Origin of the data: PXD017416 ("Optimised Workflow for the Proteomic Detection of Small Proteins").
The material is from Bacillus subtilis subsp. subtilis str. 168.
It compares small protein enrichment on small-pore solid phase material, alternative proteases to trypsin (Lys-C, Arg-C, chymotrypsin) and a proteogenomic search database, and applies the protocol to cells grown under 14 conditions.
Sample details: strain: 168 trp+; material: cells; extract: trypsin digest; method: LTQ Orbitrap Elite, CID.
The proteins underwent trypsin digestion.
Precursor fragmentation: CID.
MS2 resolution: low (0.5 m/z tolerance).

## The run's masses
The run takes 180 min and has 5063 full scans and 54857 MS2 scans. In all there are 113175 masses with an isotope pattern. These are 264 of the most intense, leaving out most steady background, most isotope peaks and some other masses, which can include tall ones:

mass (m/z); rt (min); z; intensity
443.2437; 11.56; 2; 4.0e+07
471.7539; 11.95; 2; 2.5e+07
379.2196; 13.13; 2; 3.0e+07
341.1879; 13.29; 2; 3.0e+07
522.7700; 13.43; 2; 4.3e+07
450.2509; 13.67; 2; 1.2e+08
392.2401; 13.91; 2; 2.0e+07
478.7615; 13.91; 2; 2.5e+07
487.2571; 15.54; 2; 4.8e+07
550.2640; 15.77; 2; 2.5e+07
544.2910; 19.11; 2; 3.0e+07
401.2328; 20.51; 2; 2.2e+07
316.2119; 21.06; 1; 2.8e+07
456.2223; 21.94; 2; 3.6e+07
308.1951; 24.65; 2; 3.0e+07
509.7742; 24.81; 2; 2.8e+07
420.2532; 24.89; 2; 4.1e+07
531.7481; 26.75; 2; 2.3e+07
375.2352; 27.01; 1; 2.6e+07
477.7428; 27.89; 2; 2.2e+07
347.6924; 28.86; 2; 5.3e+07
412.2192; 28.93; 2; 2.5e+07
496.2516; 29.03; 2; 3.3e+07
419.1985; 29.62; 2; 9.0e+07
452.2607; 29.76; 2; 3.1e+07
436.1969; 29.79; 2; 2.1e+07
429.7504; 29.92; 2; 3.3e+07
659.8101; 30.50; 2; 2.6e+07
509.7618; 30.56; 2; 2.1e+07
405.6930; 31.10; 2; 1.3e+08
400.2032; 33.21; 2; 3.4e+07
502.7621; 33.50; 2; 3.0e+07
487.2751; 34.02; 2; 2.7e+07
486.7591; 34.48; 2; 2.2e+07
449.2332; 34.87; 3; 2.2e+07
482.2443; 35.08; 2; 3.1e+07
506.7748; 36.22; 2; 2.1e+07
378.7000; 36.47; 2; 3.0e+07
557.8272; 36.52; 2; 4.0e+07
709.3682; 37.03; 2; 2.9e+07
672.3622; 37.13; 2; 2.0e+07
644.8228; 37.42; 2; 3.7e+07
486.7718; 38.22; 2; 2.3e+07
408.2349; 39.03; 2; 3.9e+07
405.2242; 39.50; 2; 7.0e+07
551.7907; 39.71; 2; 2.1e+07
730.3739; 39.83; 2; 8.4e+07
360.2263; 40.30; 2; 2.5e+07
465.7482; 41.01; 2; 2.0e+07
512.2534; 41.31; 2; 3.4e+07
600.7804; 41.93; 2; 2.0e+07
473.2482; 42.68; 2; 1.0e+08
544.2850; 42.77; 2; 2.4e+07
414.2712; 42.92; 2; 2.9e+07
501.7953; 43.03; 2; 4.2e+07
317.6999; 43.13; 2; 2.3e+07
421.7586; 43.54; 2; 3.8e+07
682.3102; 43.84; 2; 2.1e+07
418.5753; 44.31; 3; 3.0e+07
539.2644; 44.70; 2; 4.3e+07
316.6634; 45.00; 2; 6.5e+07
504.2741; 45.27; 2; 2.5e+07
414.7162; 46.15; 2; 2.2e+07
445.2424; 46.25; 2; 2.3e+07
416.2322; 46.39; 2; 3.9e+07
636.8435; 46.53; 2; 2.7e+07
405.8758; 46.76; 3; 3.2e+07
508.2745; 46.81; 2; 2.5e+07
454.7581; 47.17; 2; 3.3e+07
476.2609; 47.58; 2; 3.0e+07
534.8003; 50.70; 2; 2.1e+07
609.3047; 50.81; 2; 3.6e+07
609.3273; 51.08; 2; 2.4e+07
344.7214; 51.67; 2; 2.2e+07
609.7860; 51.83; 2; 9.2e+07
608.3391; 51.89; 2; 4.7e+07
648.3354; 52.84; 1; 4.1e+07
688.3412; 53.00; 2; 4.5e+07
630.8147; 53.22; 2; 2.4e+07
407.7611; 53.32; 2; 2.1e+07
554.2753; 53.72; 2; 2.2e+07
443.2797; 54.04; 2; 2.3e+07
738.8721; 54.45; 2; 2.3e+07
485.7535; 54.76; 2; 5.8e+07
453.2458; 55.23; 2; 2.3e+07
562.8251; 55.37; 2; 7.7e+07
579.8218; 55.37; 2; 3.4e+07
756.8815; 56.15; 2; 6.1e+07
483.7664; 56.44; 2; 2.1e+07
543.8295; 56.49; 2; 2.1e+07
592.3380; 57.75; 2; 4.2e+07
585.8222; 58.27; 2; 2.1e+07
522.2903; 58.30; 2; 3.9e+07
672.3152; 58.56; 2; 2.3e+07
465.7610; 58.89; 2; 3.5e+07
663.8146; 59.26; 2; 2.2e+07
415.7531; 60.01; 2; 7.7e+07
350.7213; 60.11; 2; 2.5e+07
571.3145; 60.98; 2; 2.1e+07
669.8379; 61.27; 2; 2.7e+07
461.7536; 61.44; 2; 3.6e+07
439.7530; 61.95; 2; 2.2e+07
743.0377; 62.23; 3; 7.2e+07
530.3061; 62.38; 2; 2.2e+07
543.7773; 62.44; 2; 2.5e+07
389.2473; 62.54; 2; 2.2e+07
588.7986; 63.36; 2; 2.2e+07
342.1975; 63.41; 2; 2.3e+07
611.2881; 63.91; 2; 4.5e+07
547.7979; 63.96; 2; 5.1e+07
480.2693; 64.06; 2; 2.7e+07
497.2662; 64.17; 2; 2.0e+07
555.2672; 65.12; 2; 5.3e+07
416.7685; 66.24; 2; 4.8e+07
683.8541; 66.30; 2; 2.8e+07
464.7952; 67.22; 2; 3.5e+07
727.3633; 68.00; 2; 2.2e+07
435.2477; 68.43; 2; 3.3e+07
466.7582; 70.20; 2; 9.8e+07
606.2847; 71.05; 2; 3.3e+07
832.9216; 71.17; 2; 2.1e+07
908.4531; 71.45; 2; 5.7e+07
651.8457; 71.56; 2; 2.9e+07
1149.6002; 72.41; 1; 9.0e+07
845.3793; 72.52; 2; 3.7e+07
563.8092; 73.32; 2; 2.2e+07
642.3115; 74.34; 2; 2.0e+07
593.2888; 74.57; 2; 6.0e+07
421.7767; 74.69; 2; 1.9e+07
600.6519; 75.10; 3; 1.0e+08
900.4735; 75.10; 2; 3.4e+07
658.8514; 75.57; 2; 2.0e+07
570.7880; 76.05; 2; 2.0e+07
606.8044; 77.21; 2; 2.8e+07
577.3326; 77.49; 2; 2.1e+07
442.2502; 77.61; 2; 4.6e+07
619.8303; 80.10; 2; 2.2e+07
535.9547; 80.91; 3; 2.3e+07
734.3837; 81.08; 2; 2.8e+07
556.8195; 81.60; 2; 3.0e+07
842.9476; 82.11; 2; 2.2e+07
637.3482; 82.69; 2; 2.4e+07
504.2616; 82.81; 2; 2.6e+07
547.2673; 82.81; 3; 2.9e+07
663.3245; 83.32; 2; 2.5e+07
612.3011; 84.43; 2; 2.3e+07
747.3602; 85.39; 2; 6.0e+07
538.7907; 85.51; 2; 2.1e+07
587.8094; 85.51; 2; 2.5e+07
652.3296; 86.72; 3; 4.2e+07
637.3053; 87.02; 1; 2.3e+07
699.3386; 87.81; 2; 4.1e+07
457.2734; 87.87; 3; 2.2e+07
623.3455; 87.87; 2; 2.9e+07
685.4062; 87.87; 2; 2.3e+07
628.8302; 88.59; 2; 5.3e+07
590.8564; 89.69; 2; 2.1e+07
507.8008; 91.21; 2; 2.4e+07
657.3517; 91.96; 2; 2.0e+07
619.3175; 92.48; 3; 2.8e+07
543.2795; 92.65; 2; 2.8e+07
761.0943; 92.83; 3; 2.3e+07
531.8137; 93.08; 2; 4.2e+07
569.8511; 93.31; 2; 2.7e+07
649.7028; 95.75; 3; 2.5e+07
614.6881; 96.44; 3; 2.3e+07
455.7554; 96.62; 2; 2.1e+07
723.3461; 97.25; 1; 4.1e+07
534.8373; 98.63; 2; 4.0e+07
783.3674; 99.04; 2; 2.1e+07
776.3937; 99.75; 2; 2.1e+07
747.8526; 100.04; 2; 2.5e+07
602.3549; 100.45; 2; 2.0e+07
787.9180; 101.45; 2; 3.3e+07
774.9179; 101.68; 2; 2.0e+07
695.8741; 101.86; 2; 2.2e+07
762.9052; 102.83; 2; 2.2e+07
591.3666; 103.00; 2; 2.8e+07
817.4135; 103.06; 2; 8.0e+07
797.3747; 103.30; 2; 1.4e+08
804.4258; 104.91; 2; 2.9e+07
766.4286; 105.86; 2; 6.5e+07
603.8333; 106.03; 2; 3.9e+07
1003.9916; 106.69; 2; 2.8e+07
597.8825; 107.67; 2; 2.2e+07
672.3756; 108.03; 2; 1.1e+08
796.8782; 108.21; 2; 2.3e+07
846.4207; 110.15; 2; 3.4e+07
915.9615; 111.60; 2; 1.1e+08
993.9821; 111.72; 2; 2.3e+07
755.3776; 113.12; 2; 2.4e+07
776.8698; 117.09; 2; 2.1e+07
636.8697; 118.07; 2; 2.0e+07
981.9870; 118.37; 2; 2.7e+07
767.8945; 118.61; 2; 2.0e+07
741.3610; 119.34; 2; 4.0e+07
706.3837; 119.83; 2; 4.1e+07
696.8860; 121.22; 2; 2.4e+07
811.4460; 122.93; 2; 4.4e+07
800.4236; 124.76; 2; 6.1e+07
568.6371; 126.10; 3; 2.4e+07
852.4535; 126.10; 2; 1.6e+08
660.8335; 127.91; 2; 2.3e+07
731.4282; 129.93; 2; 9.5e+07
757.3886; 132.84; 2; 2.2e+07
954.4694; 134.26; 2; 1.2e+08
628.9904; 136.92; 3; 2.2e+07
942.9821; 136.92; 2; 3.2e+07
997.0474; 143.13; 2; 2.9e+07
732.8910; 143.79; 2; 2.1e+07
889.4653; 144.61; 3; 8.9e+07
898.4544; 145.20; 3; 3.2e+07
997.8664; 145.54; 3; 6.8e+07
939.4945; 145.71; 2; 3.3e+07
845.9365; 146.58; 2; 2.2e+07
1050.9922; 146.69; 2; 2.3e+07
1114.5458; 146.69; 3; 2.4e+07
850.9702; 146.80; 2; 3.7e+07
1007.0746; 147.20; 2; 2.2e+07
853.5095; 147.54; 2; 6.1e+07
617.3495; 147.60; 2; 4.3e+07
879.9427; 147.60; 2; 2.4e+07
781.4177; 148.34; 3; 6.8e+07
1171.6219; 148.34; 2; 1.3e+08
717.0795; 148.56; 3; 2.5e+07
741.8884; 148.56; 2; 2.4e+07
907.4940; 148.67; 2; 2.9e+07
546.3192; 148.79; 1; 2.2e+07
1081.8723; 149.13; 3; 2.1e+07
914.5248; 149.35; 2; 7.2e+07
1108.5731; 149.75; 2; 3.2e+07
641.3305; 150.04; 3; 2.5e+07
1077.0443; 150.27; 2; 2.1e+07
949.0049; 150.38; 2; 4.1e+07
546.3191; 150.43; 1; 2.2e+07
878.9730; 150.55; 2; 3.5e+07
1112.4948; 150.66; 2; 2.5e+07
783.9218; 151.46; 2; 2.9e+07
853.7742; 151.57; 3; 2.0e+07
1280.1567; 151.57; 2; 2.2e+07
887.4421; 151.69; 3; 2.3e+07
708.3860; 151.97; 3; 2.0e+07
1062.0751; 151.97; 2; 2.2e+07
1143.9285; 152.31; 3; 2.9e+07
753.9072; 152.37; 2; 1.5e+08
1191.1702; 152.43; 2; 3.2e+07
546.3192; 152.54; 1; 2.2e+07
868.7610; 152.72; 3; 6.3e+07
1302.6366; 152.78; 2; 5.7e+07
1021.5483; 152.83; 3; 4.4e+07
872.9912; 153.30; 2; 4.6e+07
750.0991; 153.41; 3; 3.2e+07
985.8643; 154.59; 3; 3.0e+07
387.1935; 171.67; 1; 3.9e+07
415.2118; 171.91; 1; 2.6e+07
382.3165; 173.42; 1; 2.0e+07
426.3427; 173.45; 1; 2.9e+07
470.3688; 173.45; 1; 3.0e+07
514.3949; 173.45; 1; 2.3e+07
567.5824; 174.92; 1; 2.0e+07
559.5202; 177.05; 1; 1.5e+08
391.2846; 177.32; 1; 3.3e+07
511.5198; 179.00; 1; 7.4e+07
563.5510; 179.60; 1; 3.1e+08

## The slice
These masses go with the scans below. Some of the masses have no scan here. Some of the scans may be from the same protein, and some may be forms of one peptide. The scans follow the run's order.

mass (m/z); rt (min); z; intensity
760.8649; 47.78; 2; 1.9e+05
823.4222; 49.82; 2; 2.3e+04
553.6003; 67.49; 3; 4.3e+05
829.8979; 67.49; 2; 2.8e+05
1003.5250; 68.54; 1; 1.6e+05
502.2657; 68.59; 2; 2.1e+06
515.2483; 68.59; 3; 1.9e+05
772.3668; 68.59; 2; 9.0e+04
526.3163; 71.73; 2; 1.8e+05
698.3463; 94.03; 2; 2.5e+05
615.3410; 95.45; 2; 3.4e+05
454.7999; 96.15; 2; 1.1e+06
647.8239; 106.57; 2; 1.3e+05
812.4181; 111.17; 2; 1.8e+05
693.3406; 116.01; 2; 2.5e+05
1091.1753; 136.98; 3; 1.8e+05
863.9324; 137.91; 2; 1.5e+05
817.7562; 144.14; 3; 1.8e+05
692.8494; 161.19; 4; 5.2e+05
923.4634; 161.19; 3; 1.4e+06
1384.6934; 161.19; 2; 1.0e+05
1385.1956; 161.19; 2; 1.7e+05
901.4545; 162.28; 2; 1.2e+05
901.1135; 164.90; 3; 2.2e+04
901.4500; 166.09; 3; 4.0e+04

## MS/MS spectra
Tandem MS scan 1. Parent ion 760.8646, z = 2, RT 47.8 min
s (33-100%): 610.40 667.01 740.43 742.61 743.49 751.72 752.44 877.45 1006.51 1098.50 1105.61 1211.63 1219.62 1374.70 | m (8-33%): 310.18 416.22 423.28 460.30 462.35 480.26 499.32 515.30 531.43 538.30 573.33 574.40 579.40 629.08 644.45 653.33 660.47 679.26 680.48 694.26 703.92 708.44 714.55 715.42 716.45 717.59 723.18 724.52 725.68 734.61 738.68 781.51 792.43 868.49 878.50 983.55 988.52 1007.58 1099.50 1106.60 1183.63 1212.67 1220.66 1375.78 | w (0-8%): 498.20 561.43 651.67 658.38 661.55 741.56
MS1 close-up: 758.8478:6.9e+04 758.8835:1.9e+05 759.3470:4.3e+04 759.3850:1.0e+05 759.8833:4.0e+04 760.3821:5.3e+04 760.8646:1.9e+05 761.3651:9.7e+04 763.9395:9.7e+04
Shortlist:
1) STINVEHSDDLYK (99%)
Protein: Uncharacterized protein YpmA (ypmA, P54395)
Labelled peaks:
| m/z | ion |
|---|---|
| 310.18 | y2 |
| 416.22 | b4 |
| 423.28 | y3 |
| 498.20 | b5-17 |
| 515.30 | b5 |
| 538.30 | y4 |
| 610.40 | y10^2 |
| 644.45 | b6 |
| 653.33 | y5 |
| 667.01 | y11^2 |
| 740.43 | y6 |
| 741.56 | y6+i |
| 751.72 | parent-18^2 |
| 781.51 | b7 |
| 868.49 | b8 |
| 877.45 | y7 |
| 878.50 | y7+i |
| 983.55 | b9 |
| 988.52 | y8-18 |
| 1006.51 | y8 |
| 1007.58 | y8+i |
| 1098.50 | b10 |
| 1099.50 | b10+i |
| 1105.61 | y9 |
| 1106.60 | y9+i |
| 1183.63 | a11 |
| 1211.63 | b11 |
| 1212.67 | b11+i |
| 1219.62 | y10 |
| 1220.66 | y10+i |
| 1374.70 | b12 |
| 1375.78 | b12+i |

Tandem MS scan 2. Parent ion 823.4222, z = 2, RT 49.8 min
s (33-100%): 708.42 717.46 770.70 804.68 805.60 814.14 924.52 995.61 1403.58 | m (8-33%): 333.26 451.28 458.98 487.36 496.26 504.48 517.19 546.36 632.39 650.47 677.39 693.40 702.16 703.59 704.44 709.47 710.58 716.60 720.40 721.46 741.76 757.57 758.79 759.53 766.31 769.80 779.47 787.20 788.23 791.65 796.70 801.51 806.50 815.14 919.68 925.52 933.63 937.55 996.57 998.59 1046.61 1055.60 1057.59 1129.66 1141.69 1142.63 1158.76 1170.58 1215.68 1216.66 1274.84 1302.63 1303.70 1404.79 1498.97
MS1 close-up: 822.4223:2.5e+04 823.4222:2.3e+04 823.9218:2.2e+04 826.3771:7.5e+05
Shortlist:
1) DKQDILETADVKDR (99%)
Protein: Lon protease 1 (lon1, P37945)
Labelled peaks:
| m/z | ion |
|---|---|
| 487.36 | b4 |
| 517.19 | y4 |
| 632.39 | y5 |
| 702.16 | y12^2 |
| 703.59 | y6 |
| 766.31 | y13^2 |
| 804.68 | y7 |
| 814.14 | parent-18^2 |
| 933.63 | y8 |
| 1046.61 | y9 |
| 1129.66 | b10 |
| 1141.69 | y10-18 |
| 1142.63 | y10-17 |
| 1274.84 | y11 |

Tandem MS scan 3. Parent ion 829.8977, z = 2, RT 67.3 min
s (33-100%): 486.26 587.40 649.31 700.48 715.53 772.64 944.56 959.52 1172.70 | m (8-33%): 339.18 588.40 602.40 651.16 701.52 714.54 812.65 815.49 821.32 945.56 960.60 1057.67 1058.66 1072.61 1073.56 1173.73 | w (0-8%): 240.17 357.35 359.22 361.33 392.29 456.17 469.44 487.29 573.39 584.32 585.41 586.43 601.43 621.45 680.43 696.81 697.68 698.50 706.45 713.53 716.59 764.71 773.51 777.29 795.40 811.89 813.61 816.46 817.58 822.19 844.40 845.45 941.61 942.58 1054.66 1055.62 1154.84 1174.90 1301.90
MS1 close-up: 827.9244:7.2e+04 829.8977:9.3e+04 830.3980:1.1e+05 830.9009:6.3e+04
Shortlist:
1) DNEKDIEDIPESVR (99%)
Protein: Lon protease 1 (lon1, P37945)
Labelled peaks:
| m/z | ion |
|---|---|
| 359.22 | b3 |
| 361.33 | y3 |
| 469.44 | b4-18 |
| 487.29 | b4 |
| 584.32 | b5-18 |
| 587.40 | y5 |
| 588.40 | y5+i |
| 602.40 | b5 |
| 651.16 | y11^2 |
| 698.50 | b6-17 |
| 700.48 | y6 |
| 701.52 | y6+i |
| 715.53 | b6 or y12^2 |
| 772.64 | y13^2 |
| 815.49 | y7 |
| 821.32 | parent-18^2 |
| 844.40 | b7 |
| 845.45 | b7+i |
| 941.61 | b8-18 |
| 942.58 | b8-17 |
| 944.56 | y8 |
| 945.56 | y8+i |
| 959.52 | b8 |
| 960.60 | b8+i |
| 1054.66 | b9-18 |
| 1055.62 | b9-17 |
| 1057.67 | y9 |
| 1058.66 | y9+i |
| 1072.61 | b9 |
| 1073.56 | b9+i |
| 1172.70 | y10 |
| 1173.73 | y10+i |

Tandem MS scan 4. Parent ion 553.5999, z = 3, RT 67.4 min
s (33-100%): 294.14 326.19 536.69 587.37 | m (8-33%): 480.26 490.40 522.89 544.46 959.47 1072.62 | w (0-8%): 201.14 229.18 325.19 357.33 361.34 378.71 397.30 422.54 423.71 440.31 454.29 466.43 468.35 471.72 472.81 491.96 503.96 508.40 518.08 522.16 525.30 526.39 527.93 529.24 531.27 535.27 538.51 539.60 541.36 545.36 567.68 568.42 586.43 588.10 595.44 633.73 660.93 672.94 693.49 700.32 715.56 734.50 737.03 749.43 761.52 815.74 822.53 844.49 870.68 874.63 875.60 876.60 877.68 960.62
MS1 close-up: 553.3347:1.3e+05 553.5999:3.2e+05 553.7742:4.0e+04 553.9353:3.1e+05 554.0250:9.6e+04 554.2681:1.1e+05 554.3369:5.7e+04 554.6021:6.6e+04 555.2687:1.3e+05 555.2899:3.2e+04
Same neutral mass as scan 3, at another charge and at about the same time. The peaks in common include scan 3's b7, b8, b9, y3 and y5.
Shortlist:
1) DNEKDIEDIPESVR (99%)
Protein: Lon protease 1 (lon1, P37945)
Labelled peaks:
| m/z | ion |
|---|---|
| 294.14 | y5^2 |
| 361.34 | y3 |
| 472.81 | y8^2 |
| 480.26 | b8^2 |
| 490.40 | y4 |
| 536.69 | b9^2 |
| 587.37 | y5 |
| 693.49 | b12^2 |
| 844.49 | b7 |
| 959.47 | b8 |
| 960.62 | b8+i |
| 1072.62 | b9 |

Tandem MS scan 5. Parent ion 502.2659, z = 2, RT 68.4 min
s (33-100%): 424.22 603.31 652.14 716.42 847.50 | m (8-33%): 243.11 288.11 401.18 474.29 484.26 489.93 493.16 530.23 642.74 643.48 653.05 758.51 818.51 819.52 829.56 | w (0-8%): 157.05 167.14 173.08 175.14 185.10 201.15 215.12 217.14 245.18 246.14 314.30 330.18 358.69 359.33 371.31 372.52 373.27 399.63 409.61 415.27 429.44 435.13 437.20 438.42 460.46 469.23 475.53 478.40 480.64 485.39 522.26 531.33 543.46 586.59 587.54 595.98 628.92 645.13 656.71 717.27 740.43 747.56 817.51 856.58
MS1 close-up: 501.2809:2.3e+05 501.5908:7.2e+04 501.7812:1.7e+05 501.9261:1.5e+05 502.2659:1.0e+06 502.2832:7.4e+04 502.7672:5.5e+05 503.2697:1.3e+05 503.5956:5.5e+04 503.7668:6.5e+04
Shortlist:
1) GVMIEDIAR (99%)
Protein: Uncharacterized protein YpjQ (ypjQ, P54173)
Labelled peaks:
| m/z | ion |
|---|---|
| 175.14 | y1 |
| 246.14 | y2 |
| 288.11 | b3 |
| 358.69 | y6^2 |
| 359.33 | y3 |
| 373.27 | a4 |
| 401.18 | b4 |
| 424.22 | y7^2 |
| 474.29 | y4 |
| 493.16 | parent-18^2 |
| 530.23 | b5 |
| 531.33 | b5+i |
| 603.31 | y5 |
| 716.42 | y6 |
| 717.27 | y6+i |
| 758.51 | b7 |
| 829.56 | b8 |
| 847.50 | y7 |

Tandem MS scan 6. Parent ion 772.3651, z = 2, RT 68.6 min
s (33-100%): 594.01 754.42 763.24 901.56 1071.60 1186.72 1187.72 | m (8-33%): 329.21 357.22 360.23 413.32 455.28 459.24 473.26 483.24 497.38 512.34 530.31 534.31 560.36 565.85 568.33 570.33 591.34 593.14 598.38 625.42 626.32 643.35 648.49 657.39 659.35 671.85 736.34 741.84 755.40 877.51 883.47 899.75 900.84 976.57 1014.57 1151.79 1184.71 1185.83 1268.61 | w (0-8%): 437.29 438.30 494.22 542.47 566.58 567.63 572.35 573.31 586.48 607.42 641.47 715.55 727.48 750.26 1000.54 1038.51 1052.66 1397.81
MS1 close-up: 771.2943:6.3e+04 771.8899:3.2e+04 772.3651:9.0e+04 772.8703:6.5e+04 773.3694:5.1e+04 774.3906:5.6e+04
Shortlist:
1) TEELGIEPDFHEK (99%)
Protein: Lon protease 1 (lon1, P37945)
Labelled peaks:
| m/z | ion |
|---|---|
| 360.23 | b3 |
| 413.32 | y3 |
| 455.28 | b4-18 |
| 473.26 | b4 |
| 512.34 | b5-18 |
| 530.31 | b5 |
| 542.47 | y4-18 |
| 560.36 | y4 |
| 593.14 | y10^2 |
| 625.42 | b6-18 |
| 643.35 | b6 |
| 657.39 | y5-18 or y11^2 |
| 754.42 | b7-18 |
| 763.24 | parent-18^2 |
| 883.47 | y7-18 |
| 901.56 | y7 |
| 1014.57 | y8 |
| 1071.60 | y9 |
| 1184.71 | y10 |
| 1185.83 | y10+i |
| 1268.61 | b11 |
| 1397.81 | b12 |

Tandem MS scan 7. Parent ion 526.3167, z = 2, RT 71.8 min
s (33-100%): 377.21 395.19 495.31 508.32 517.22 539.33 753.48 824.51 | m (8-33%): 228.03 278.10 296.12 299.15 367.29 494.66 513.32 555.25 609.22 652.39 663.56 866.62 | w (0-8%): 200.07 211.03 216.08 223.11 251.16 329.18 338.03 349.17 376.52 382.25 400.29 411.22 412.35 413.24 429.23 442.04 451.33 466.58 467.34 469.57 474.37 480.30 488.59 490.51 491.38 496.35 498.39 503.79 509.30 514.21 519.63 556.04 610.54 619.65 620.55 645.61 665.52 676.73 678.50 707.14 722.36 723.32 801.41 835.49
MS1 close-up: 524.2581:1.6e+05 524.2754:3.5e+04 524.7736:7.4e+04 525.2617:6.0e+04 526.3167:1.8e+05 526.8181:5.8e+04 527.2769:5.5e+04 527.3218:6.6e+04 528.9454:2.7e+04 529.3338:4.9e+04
Shortlist:
1) NLATIPGPLR (99%)
Protein: Lon protease 1 (lon1, P37945)
Labelled peaks:
| m/z | ion |
|---|---|
| 200.07 | a2 |
| 211.03 | b2-17 |
| 228.03 | b2 |
| 299.15 | b3 |
| 367.29 | y3-18 |
| 377.21 | y7^2 |
| 382.25 | b4-18 |
| 400.29 | b4 |
| 495.31 | b5-18 |
| 513.32 | b5 |
| 514.21 | b5+i |
| 517.22 | parent-18^2 |
| 539.33 | y5 |
| 652.39 | y6 |
| 753.48 | y7 |
| 824.51 | y8 |

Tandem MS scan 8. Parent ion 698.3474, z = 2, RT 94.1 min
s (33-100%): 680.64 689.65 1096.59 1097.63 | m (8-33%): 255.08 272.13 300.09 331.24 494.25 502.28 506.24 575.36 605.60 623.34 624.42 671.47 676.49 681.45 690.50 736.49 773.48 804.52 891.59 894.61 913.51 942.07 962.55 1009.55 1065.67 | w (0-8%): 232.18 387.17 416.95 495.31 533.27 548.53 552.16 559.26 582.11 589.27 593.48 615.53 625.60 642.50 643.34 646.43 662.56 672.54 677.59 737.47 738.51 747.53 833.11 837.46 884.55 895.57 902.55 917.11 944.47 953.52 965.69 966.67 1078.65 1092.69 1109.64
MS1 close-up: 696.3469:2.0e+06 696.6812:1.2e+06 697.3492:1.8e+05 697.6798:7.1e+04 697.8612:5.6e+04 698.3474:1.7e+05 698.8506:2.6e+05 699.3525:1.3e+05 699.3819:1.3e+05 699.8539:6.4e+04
Shortlist:
1) WLSDGTIEYVGR (99%)
Protein: Plipastatin synthase subunit C (ppsC, P39847)
Labelled peaks:
| m/z | ion |
|---|---|
| 232.18 | y2 |
| 272.13 | a2 |
| 300.09 | b2 |
| 331.24 | y3 |
| 387.17 | b3 |
| 494.25 | y4 |
| 495.31 | y4+i |
| 502.28 | b4 |
| 559.26 | b5 |
| 605.60 | y11^2 |
| 623.34 | y5 |
| 624.42 | y5+i |
| 689.65 | parent-18^2 |
| 736.49 | y6 |
| 737.47 | y6+i |
| 773.48 | b7 |
| 837.46 | y7 |
| 884.55 | b8-18 |
| 894.61 | y8 |
| 895.57 | y8+i |
| 902.55 | b8 |
| 1009.55 | y9 |
| 1065.67 | b9 |
| 1078.65 | y10-18 |
| 1096.59 | y10 |
| 1097.63 | y10+i |

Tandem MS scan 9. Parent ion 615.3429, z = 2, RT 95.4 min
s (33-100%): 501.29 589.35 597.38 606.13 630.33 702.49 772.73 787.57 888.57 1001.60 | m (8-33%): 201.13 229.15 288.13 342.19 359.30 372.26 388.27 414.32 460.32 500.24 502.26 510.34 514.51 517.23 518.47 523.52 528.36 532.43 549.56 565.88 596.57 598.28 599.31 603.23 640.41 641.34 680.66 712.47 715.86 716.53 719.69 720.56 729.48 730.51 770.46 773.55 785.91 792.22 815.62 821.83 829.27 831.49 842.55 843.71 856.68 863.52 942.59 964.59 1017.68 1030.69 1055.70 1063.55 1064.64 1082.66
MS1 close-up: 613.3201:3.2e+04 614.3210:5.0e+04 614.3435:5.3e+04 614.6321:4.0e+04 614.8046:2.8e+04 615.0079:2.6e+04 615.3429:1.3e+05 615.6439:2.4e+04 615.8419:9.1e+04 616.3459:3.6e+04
Shortlist:
1) VELGEIETALR (99%)
Protein: Plipastatin synthase subunit C (ppsC, P39847)
Labelled peaks:
| m/z | ion |
|---|---|
| 201.13 | a2 |
| 229.15 | b2 |
| 288.13 | y2 |
| 342.19 | b3 |
| 359.30 | y3 |
| 460.32 | y4 |
| 501.29 | y9^2 |
| 510.34 | b5-18 |
| 528.36 | b5 |
| 565.88 | y10^2 |
| 589.35 | y5 |
| 606.13 | parent-18^2 |
| 641.34 | b6 |
| 702.49 | y6 |
| 770.46 | b7 |
| 831.49 | y7 |
| 888.57 | y8 |
| 942.59 | b9 |
| 1001.60 | y9 |
| 1055.70 | b10 |

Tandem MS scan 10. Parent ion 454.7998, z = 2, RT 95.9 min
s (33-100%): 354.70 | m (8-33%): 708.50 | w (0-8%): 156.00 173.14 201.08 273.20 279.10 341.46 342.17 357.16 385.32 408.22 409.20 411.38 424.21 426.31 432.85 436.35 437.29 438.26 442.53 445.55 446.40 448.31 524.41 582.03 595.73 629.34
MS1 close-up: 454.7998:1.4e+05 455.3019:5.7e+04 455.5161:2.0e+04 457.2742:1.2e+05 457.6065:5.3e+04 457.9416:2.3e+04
Shortlist:
1) SIPLLPLR (80%)
Protein: Lon protease 1 (lon1, P37945), if the peptide is right
Labelled peaks:
| m/z | ion |
|---|---|
| 173.14 | a2 |
| 201.08 | b2 |
| 354.70 | y6^2 |
| 708.50 | y6 |

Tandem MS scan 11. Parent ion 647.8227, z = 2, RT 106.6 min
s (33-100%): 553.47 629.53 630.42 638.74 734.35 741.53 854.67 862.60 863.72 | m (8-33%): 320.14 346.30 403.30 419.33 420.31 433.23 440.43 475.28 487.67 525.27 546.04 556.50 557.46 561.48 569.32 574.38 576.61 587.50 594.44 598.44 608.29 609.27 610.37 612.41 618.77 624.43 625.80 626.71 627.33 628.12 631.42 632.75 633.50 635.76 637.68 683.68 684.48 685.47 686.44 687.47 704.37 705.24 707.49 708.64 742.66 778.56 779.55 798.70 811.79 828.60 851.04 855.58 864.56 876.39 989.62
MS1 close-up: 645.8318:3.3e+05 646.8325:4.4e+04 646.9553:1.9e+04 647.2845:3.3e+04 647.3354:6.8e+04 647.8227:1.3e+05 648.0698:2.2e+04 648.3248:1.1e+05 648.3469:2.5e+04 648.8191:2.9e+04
Shortlist:
1) GFDLQTDVLMR (90%)
Protein: Plipastatin synthase subunit C (ppsC, P39847)
Labelled peaks:
| m/z | ion |
|---|---|
| 320.14 | b3 |
| 419.33 | y3 |
| 433.23 | b4 |
| 546.04 | y9^2 |
| 561.48 | b5 |
| 633.50 | y5 |
| 638.74 | parent-18^2 |
| 734.35 | y6 |
| 862.60 | y7 |
| 876.39 | b8 |
| 989.62 | b9 |

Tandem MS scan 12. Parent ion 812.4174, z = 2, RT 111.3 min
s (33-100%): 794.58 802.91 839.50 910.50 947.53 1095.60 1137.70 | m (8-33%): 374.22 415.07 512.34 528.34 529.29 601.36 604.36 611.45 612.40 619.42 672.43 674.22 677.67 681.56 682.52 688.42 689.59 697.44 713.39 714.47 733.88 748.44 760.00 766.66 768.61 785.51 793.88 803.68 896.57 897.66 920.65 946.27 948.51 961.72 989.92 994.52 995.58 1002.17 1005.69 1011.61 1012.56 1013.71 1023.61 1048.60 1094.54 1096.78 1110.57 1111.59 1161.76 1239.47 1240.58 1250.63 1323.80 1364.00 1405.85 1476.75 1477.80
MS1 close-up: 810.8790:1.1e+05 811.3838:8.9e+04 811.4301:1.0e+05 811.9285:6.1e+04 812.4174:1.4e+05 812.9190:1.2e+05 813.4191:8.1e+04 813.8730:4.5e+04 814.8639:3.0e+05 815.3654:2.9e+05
Shortlist:
1) MEIINIAGYTEIEK (99%)
Protein: Lon protease 1 (lon1, P37945)
Labelled peaks:
| m/z | ion |
|---|---|
| 374.22 | b3 |
| 512.34 | y9^2 |
| 601.36 | b5 |
| 619.42 | y5 |
| 682.52 | y12^2 |
| 697.44 | b6-17 |
| 714.47 | b6 |
| 785.51 | b7 |
| 802.91 | parent-18^2 |
| 839.50 | y7 |
| 910.50 | y8 |
| 1005.69 | b9 or y9-18 |
| 1023.61 | y9 |
| 1137.70 | y10 |
| 1250.63 | y11 |

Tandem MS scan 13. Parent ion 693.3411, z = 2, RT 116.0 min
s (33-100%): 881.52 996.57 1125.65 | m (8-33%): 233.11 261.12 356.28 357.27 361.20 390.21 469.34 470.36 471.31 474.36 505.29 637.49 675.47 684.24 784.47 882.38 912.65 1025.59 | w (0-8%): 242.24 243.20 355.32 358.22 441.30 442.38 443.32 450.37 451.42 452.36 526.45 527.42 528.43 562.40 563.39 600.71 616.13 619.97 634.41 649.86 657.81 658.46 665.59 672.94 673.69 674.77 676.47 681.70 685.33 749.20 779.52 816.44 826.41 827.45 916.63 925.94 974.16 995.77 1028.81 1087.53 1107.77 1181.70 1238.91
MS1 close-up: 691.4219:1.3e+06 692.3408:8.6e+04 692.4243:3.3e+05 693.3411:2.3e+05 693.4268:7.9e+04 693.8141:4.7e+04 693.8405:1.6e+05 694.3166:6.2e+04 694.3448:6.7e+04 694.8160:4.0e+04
Shortlist:
1) FLEDPFYLGER (99%)
Protein: Plipastatin synthase subunit C (ppsC, P39847)
Labelled peaks:
| m/z | ion |
|---|---|
| 233.11 | a2 |
| 261.12 | b2 |
| 361.20 | y3 |
| 390.21 | b3 |
| 441.30 | y7^2 |
| 474.36 | y4 |
| 505.29 | b4 |
| 619.97 | y10^2 |
| 637.49 | y5 |
| 684.24 | parent-18^2 |
| 784.47 | y6 |
| 881.52 | y7 |
| 882.38 | y7+i |
| 912.65 | b7 |
| 996.57 | y8 |
| 1025.59 | b8 |
| 1125.65 | y9 |

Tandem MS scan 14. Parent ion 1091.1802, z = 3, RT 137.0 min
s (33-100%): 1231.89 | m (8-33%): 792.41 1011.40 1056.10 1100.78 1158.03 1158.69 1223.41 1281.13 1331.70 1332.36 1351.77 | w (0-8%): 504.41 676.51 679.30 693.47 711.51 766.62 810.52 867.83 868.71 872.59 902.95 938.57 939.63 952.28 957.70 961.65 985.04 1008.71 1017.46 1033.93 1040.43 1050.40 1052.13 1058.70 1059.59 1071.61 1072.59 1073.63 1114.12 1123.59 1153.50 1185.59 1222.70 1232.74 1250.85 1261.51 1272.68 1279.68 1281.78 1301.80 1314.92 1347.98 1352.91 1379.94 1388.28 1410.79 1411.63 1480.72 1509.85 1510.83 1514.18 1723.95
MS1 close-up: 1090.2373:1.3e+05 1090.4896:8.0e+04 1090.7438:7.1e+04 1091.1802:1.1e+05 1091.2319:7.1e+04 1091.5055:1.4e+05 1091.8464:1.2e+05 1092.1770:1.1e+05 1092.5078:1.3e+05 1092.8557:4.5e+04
Shortlist:
1) ADYFLTVFDPSGNTLVNEQFEAEHEEAAK (90%)
Protein: Uncharacterized protein YhzD (yhzD, C0H3Y1)
Labelled peaks:
| m/z | ion |
|---|---|
| 711.51 | b6 |
| 792.41 | b7-18 |
| 810.52 | b7 |
| 872.59 | y15^2 |
| 1008.71 | y18^2 |
| 1052.13 | y19^2 |
| 1072.59 | b9 |
| 1100.78 | y20^2 |
| 1158.03 | y21^2 |
| 1185.59 | b21-18^2 |
| 1223.41 | y22-17^2 |
| 1231.89 | y22^2 |
| 1281.13 | y23^2 |
| 1331.70 | y24^2 |
| 1388.28 | y25^2 |

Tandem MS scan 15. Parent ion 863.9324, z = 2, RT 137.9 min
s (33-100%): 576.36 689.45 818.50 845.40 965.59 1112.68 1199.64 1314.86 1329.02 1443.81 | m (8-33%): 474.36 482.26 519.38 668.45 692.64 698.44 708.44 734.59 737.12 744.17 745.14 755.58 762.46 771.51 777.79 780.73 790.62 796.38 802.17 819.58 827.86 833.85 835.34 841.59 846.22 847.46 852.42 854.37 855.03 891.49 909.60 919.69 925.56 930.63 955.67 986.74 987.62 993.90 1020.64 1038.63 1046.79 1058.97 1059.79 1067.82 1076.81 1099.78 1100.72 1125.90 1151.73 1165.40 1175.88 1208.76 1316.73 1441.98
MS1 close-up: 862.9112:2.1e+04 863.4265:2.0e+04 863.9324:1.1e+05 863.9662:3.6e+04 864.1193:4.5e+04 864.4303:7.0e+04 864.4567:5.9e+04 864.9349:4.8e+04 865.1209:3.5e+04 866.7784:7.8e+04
Shortlist:
1) IGIEDSFFELGGDSIK (99%)
Protein: Plipastatin synthase subunit C (ppsC, P39847)
Labelled peaks:
| m/z | ion |
|---|---|
| 519.38 | y5 |
| 576.36 | y6 |
| 689.45 | y7 |
| 762.46 | b7 |
| 818.50 | y8 |
| 819.58 | y8+i |
| 855.03 | parent-18^2 |
| 891.49 | b8-18 |
| 909.60 | b8 |
| 965.59 | y9 |
| 1020.64 | b9-18 |
| 1038.63 | b9 |
| 1112.68 | y10 |
| 1151.73 | b10 |
| 1199.64 | y11 |
| 1208.76 | b11 |
| 1314.86 | y12 |
| 1443.81 | y13 |

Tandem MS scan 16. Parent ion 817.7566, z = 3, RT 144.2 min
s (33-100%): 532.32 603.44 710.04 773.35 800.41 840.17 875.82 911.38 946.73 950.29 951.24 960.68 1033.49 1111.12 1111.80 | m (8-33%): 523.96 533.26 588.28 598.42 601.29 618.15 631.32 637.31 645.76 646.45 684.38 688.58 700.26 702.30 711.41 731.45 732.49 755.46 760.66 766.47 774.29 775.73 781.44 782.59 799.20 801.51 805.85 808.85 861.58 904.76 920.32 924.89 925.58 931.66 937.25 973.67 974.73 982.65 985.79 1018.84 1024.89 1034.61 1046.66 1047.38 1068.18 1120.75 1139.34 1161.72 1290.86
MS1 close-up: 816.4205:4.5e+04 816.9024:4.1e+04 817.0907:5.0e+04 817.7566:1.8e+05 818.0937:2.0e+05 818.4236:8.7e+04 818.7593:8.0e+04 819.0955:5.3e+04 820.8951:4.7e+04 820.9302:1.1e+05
Shortlist:
1) TEEEAAAAFIKPFDLSQAPLFR (99%)
Protein: Plipastatin synthase subunit C (ppsC, P39847)
Labelled peaks:
| m/z | ion |
|---|---|
| 523.96 | y9^2 |
| 532.32 | y4 |
| 533.26 | y4+i |
| 603.44 | y5 |
| 631.32 | b6 |
| 645.76 | y11^2 |
| 702.30 | b7 |
| 710.04 | y12^2 |
| 731.45 | y6 |
| 732.49 | y6+i |
| 766.47 | y13^2 |
| 773.35 | b8 |
| 774.29 | b8+i |
| 840.17 | y14^2 |
| 875.82 | y15^2 |
| 911.38 | y16^2 |
| 920.32 | b9 |
| 924.89 | b17^2 |
| 931.66 | y8 |
| 946.73 | y17^2 |
| 960.68 | b18^2 |
| 1033.49 | b10 |
| 1034.61 | b10+i |
| 1046.66 | y9 or y19^2 |
| 1111.12 | y20^2 |
| 1139.34 | b21^2 |

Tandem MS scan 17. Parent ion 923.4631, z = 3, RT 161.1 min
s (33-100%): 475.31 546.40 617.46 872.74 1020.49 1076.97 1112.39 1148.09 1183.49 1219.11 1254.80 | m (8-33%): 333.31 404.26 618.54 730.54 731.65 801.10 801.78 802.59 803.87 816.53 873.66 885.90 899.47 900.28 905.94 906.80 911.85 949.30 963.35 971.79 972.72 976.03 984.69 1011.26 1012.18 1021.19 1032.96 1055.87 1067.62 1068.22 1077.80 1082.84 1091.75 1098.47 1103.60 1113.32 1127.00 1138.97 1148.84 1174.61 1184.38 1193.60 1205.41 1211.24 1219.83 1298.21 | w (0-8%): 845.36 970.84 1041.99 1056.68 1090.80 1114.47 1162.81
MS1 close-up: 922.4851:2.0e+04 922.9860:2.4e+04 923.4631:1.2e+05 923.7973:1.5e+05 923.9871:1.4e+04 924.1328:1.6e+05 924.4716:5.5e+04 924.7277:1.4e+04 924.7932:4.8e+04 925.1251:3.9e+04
Shortlist:
1) ELDESPDGIHTFLDDIVAALAAAAASR (90%)
Protein: Uncharacterized protein YpjQ (ypjQ, P54173)
Labelled peaks:
| m/z | ion |
|---|---|
| 333.31 | y3 |
| 404.26 | y4 |
| 475.31 | y5 |
| 546.40 | y6 |
| 617.46 | y7 |
| 618.54 | y7+i |
| 730.54 | y8 |
| 731.65 | y8+i |
| 801.78 | y9 |
| 802.59 | y9+i |
| 872.74 | y10 |
| 873.66 | y10+i |
| 899.47 | b16^2 |
| 949.30 | b17^2 |
| 971.79 | y11 |
| 972.72 | y11+i |
| 984.69 | b18^2 |
| 1011.26 | b19-18^2 |
| 1067.62 | b20-18^2 or y12-17 |
| 1076.97 | b20^2 |
| 1098.47 | y22^2 |
| 1112.39 | b21^2 |
| 1183.49 | b23^2 |

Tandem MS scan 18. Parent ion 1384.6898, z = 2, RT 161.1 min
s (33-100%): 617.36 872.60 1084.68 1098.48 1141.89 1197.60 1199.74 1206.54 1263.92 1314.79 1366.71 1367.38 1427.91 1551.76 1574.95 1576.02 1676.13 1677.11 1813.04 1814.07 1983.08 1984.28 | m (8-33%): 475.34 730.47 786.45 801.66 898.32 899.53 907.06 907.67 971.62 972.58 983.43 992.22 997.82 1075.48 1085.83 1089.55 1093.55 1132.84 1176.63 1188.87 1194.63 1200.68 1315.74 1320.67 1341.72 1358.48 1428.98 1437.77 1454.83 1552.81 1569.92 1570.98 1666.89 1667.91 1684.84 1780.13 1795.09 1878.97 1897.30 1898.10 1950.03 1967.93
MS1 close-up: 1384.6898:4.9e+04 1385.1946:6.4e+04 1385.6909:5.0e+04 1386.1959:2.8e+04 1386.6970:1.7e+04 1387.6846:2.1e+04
The same neutral mass as scan 17, in a different charge state and at about the same time. The peaks in common include scan 17's y5, y7, y8, y9, y10, y11 and y22^2.
Shortlist:
1) ELDESPDGIHTFLDDIVAALAAAAASR (99%)
Protein: Uncharacterized protein YpjQ (ypjQ, P54173)
Labelled peaks:
| m/z | ion |
|---|---|
| 475.34 | y5 |
| 617.36 | y7 |
| 730.47 | y8 |
| 786.45 | b7 |
| 801.66 | y9 |
| 872.60 | y10 |
| 907.06 | y18^2 |
| 971.62 | y11 |
| 972.58 | y11+i |
| 992.22 | y20^2 |
| 1075.48 | b10-18 |
| 1084.68 | y12 |
| 1085.83 | y12+i |
| 1093.55 | b10 |
| 1098.48 | y22^2 |
| 1132.84 | y23-18^2 |
| 1141.89 | y23^2 |
| 1176.63 | b11-18 |
| 1194.63 | b11 |
| 1199.74 | y13 |
| 1200.68 | y13+i |
| 1206.54 | y24^2 |
| 1263.92 | y25^2 |
| 1314.79 | y14 |
| 1315.74 | y14+i |
| 1341.72 | b12 |
| 1427.91 | y15 |
| 1428.98 | y15+i |
| 1454.83 | b13 |
| 1551.76 | b14-18 |
| 1552.81 | b14-18+i |
| 1569.92 | b14 |
| 1570.98 | b14+i |
| 1574.95 | y16 |
| 1576.02 | y16+i |
| 1676.13 | y17 |
| 1677.11 | y17+i |
| 1684.84 | b15 |
| 1795.09 | y18-18 |
| 1813.04 | y18 |
| 1814.07 | y18+i |
| 1878.97 | b17-18 |
| 1950.03 | b18-18 |
| 1967.93 | b18 |
| 1983.08 | y20 |

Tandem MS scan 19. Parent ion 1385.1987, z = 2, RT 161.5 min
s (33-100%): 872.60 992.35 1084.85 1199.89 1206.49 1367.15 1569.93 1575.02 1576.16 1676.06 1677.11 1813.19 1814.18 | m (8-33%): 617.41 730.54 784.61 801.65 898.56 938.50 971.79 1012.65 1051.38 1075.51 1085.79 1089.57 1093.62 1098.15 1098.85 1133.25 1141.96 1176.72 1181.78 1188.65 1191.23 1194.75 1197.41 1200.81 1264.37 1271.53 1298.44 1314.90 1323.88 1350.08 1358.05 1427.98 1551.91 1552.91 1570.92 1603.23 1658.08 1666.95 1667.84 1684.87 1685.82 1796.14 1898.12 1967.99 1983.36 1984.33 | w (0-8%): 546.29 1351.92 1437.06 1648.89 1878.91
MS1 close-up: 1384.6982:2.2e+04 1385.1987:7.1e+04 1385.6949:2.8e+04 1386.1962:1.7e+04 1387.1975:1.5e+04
Shortlist:
1) ELDESPDGIHTFLDDIVAALAAAAASR as its M+1 isotope (99%)
Protein: Uncharacterized protein YpjQ (ypjQ, P54173)
Labelled peaks:
| m/z | ion |
|---|---|
| 617.41 | y7 |
| 730.54 | y8 |
| 784.61 | y9-17 |
| 801.65 | y9 |
| 872.60 | y10 |
| 938.50 | b9-18 |
| 971.79 | y11 |
| 992.35 | y20^2 |
| 1084.85 | y12 |
| 1085.79 | y12+i |
| 1093.62 | b10 |
| 1141.96 | y23^2 |
| 1176.72 | b11-18 |
| 1181.78 | y13-18 |
| 1194.75 | b11 |
| 1197.41 | y24-18^2 |
| 1199.89 | y13 |
| 1200.81 | y13+i |
| 1206.49 | y24^2 |
| 1314.90 | y14 |
| 1323.88 | b12-18 |
| 1427.98 | y15 |
| 1551.91 | b14-18 |
| 1569.93 | b14 |
| 1570.92 | b14+i |
| 1575.02 | y16 |
| 1576.16 | y16+i |
| 1658.08 | y17-18 |
| 1666.95 | b15-18 |
| 1667.84 | b15-18+i |
| 1676.06 | y17 |
| 1677.11 | y17+i |
| 1684.87 | b15 |
| 1685.82 | b15+i |
| 1796.14 | y18-17 |
| 1813.19 | y18 |
| 1814.18 | y18+i |
| 1878.91 | b17-18 |
| 1967.99 | b18 |
| 1983.36 | y20 |
| 1984.33 | y20+i |

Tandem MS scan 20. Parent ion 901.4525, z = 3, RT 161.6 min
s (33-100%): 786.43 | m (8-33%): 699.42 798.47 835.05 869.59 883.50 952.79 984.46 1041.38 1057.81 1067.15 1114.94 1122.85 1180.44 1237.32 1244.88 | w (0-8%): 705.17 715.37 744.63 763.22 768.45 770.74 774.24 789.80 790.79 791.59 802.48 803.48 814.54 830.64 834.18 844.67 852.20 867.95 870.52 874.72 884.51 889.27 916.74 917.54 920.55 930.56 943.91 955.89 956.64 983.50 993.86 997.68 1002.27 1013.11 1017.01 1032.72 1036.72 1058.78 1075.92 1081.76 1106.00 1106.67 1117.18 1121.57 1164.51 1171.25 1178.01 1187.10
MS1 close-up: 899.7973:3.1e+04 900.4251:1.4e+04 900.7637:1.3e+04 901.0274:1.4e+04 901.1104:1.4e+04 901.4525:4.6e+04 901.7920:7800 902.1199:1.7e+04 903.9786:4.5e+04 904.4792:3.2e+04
Shortlist:
1) DNLMFGLALDEENKNQAVFTIYR as its M+1 isotope (35%)
2) DNLMFGLALDEEN[+0.9840]KNQAVFTIYR (25%)
3) DNLMFGLALDEENKN[+0.9840]QAVFTIYR (20%)
A deamidated peptide is hard to tell from a heavier isotope of the unmodified one.
Protein: Uncharacterized protein YpmA (ypmA, P54395), if the peptide is right
Labelled peaks for the first candidate:
| m/z | ion |
|---|---|
| 699.42 | y5 |
| 798.47 | y6 |
| 869.59 | y7 |
| 870.52 | y7+i |
| 952.79 | b17^2 |
| 997.68 | y8 |
| 1041.38 | y18^2 |
| 1114.94 | y19^2 |
| 1180.44 | y20^2 |

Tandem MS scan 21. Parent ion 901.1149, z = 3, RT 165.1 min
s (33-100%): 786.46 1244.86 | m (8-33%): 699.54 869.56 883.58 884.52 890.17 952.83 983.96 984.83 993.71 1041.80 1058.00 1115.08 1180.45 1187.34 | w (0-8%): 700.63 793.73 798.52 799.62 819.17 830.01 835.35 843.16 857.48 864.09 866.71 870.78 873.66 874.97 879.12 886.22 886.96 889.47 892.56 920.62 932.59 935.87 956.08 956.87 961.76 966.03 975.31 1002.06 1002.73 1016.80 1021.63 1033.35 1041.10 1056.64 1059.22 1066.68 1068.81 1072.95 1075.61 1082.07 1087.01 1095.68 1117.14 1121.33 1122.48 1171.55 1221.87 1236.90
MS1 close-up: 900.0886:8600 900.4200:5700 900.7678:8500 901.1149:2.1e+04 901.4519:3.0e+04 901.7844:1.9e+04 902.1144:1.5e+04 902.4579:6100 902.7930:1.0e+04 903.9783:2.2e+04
Shortlist:
1) DNLMFGLALDEENKNQAVFTIYR (85%)
Protein: Uncharacterized protein YpmA (ypmA, P54395)
Labelled peaks:
| m/z | ion |
|---|---|
| 699.54 | y5 |
| 700.63 | y5+i |
| 798.52 | y6 |
| 799.62 | y6+i |
| 869.56 | y7 |
| 952.83 | b17^2 |
| 1180.45 | y20^2 |

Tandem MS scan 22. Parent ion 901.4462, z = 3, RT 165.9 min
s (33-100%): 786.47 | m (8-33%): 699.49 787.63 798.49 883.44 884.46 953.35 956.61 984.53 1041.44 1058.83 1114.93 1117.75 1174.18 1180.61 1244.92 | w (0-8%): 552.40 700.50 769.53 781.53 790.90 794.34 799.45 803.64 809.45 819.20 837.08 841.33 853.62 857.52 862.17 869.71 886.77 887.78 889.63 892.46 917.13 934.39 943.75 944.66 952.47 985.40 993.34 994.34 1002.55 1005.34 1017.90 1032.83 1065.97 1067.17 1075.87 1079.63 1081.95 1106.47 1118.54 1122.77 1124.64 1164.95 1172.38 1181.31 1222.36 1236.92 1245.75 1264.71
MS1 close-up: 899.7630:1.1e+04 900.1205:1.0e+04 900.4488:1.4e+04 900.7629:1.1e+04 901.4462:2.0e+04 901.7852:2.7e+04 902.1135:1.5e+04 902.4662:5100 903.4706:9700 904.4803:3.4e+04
Shortlist:
1) DNLMFGLALDEEN[+0.9840]KNQAVFTIYR (45%)
2) DNLMFGLALDEENKN[+0.9840]QAVFTIYR (40%)
3) DNLMFGLALDEENKNQ[+0.9840]AVFTIYR (10%)
Positional isomers that this scan does not fully resolve.
Protein: Uncharacterized protein YpmA (ypmA, P54395)
Labelled peaks for the first candidate:
| m/z | ion |
|---|---|
| 552.40 | y4 |
| 699.49 | y5 |
| 798.49 | y6 |
| 799.45 | y6+i |
| 869.71 | y7 |
| 953.35 | b17^2 |
| 956.61 | y16^2 |
| 1041.44 | y18^2 |
| 1114.93 | y19^2 |
| 1117.75 | b20-18^2 |
| 1174.18 | b21-18^2 |
| 1180.61 | y20^2 |
| 1264.71 | b22^2 |

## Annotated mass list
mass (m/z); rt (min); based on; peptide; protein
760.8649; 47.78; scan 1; STINVEHSDDLYK; ypmA
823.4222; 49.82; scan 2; DKQDILETADVKDR; lon1
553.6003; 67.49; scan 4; DNEKDIEDIPESVR; lon1
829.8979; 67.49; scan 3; DNEKDIEDIPESVR; lon1
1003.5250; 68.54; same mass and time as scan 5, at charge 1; GVMIEDIAR; ypjQ
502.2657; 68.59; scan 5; GVMIEDIAR; ypjQ
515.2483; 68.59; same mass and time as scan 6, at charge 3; TEELGIEPDFHEK; lon1
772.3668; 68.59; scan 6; TEELGIEPDFHEK; lon1
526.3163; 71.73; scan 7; NLATIPGPLR; lon1
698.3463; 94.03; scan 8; WLSDGTIEYVGR; ppsC
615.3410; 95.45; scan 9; VELGEIETALR; ppsC
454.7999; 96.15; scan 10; SIPLLPLR (uncertain); lon1, if the peptide is right
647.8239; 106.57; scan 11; GFDLQTDVLMR; ppsC
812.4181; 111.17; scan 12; MEIINIAGYTEIEK; lon1
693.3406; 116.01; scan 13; FLEDPFYLGER; ppsC
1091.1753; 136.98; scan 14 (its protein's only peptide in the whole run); ADYFLTVFDPSGNTLVNEQFEAEHEEAAK; yhzD (rests on one peptide)
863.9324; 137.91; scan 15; IGIEDSFFELGGDSIK; ppsC
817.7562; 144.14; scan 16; TEEEAAAAFIKPFDLSQAPLFR; ppsC
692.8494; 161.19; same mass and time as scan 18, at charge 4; ELDESPDGIHTFLDDIVAALAAAAASR; ypjQ
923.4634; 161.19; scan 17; ELDESPDGIHTFLDDIVAALAAAAASR; ypjQ
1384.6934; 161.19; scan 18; ELDESPDGIHTFLDDIVAALAAAAASR; ypjQ
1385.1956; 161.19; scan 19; ELDESPDGIHTFLDDIVAALAAAAASR as its M+1 isotope; ypjQ
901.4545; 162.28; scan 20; DNLMFGLALDEENKNQAVFTIYR as its M+1 isotope (only a guess); ypmA, if the peptide is right
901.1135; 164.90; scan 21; DNLMFGLALDEENKNQAVFTIYR; ypmA
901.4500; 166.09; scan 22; DNLMFGLALDEEN[+0.9840]KNQAVFTIYR (site uncertain); ypmA

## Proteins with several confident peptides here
- Scans 1, 21 and 22: 2 peptides of Uncharacterized protein YpmA (ypmA, P54395). These scans cover residues 9-21 and 33-55 of its 56 residues. Scan 20 may belong here too.
- Scans 2, 3, 4, 6, 7 and 12: 5 peptides of Lon protease 1 (lon1, P37945). These scans cover residues 177-190, 472-481, 484-497, 647-659 and 737-750 of its 774 residues. Scan 10 may belong here too.
- Scans 5, 17, 18 and 19: 2 peptides of Uncharacterized protein YpjQ (ypjQ, P54173). These scans cover residues 21-29 and 129-155 of its 177 residues.
- Scans 8, 9, 11, 13, 15 and 16: 6 peptides of Plipastatin synthase subunit C (ppsC, P39847). These scans cover residues 116-126, 831-841, 1144-1165, 1884-1895, 1907-1917 and 2025-2040 of its 2555 residues.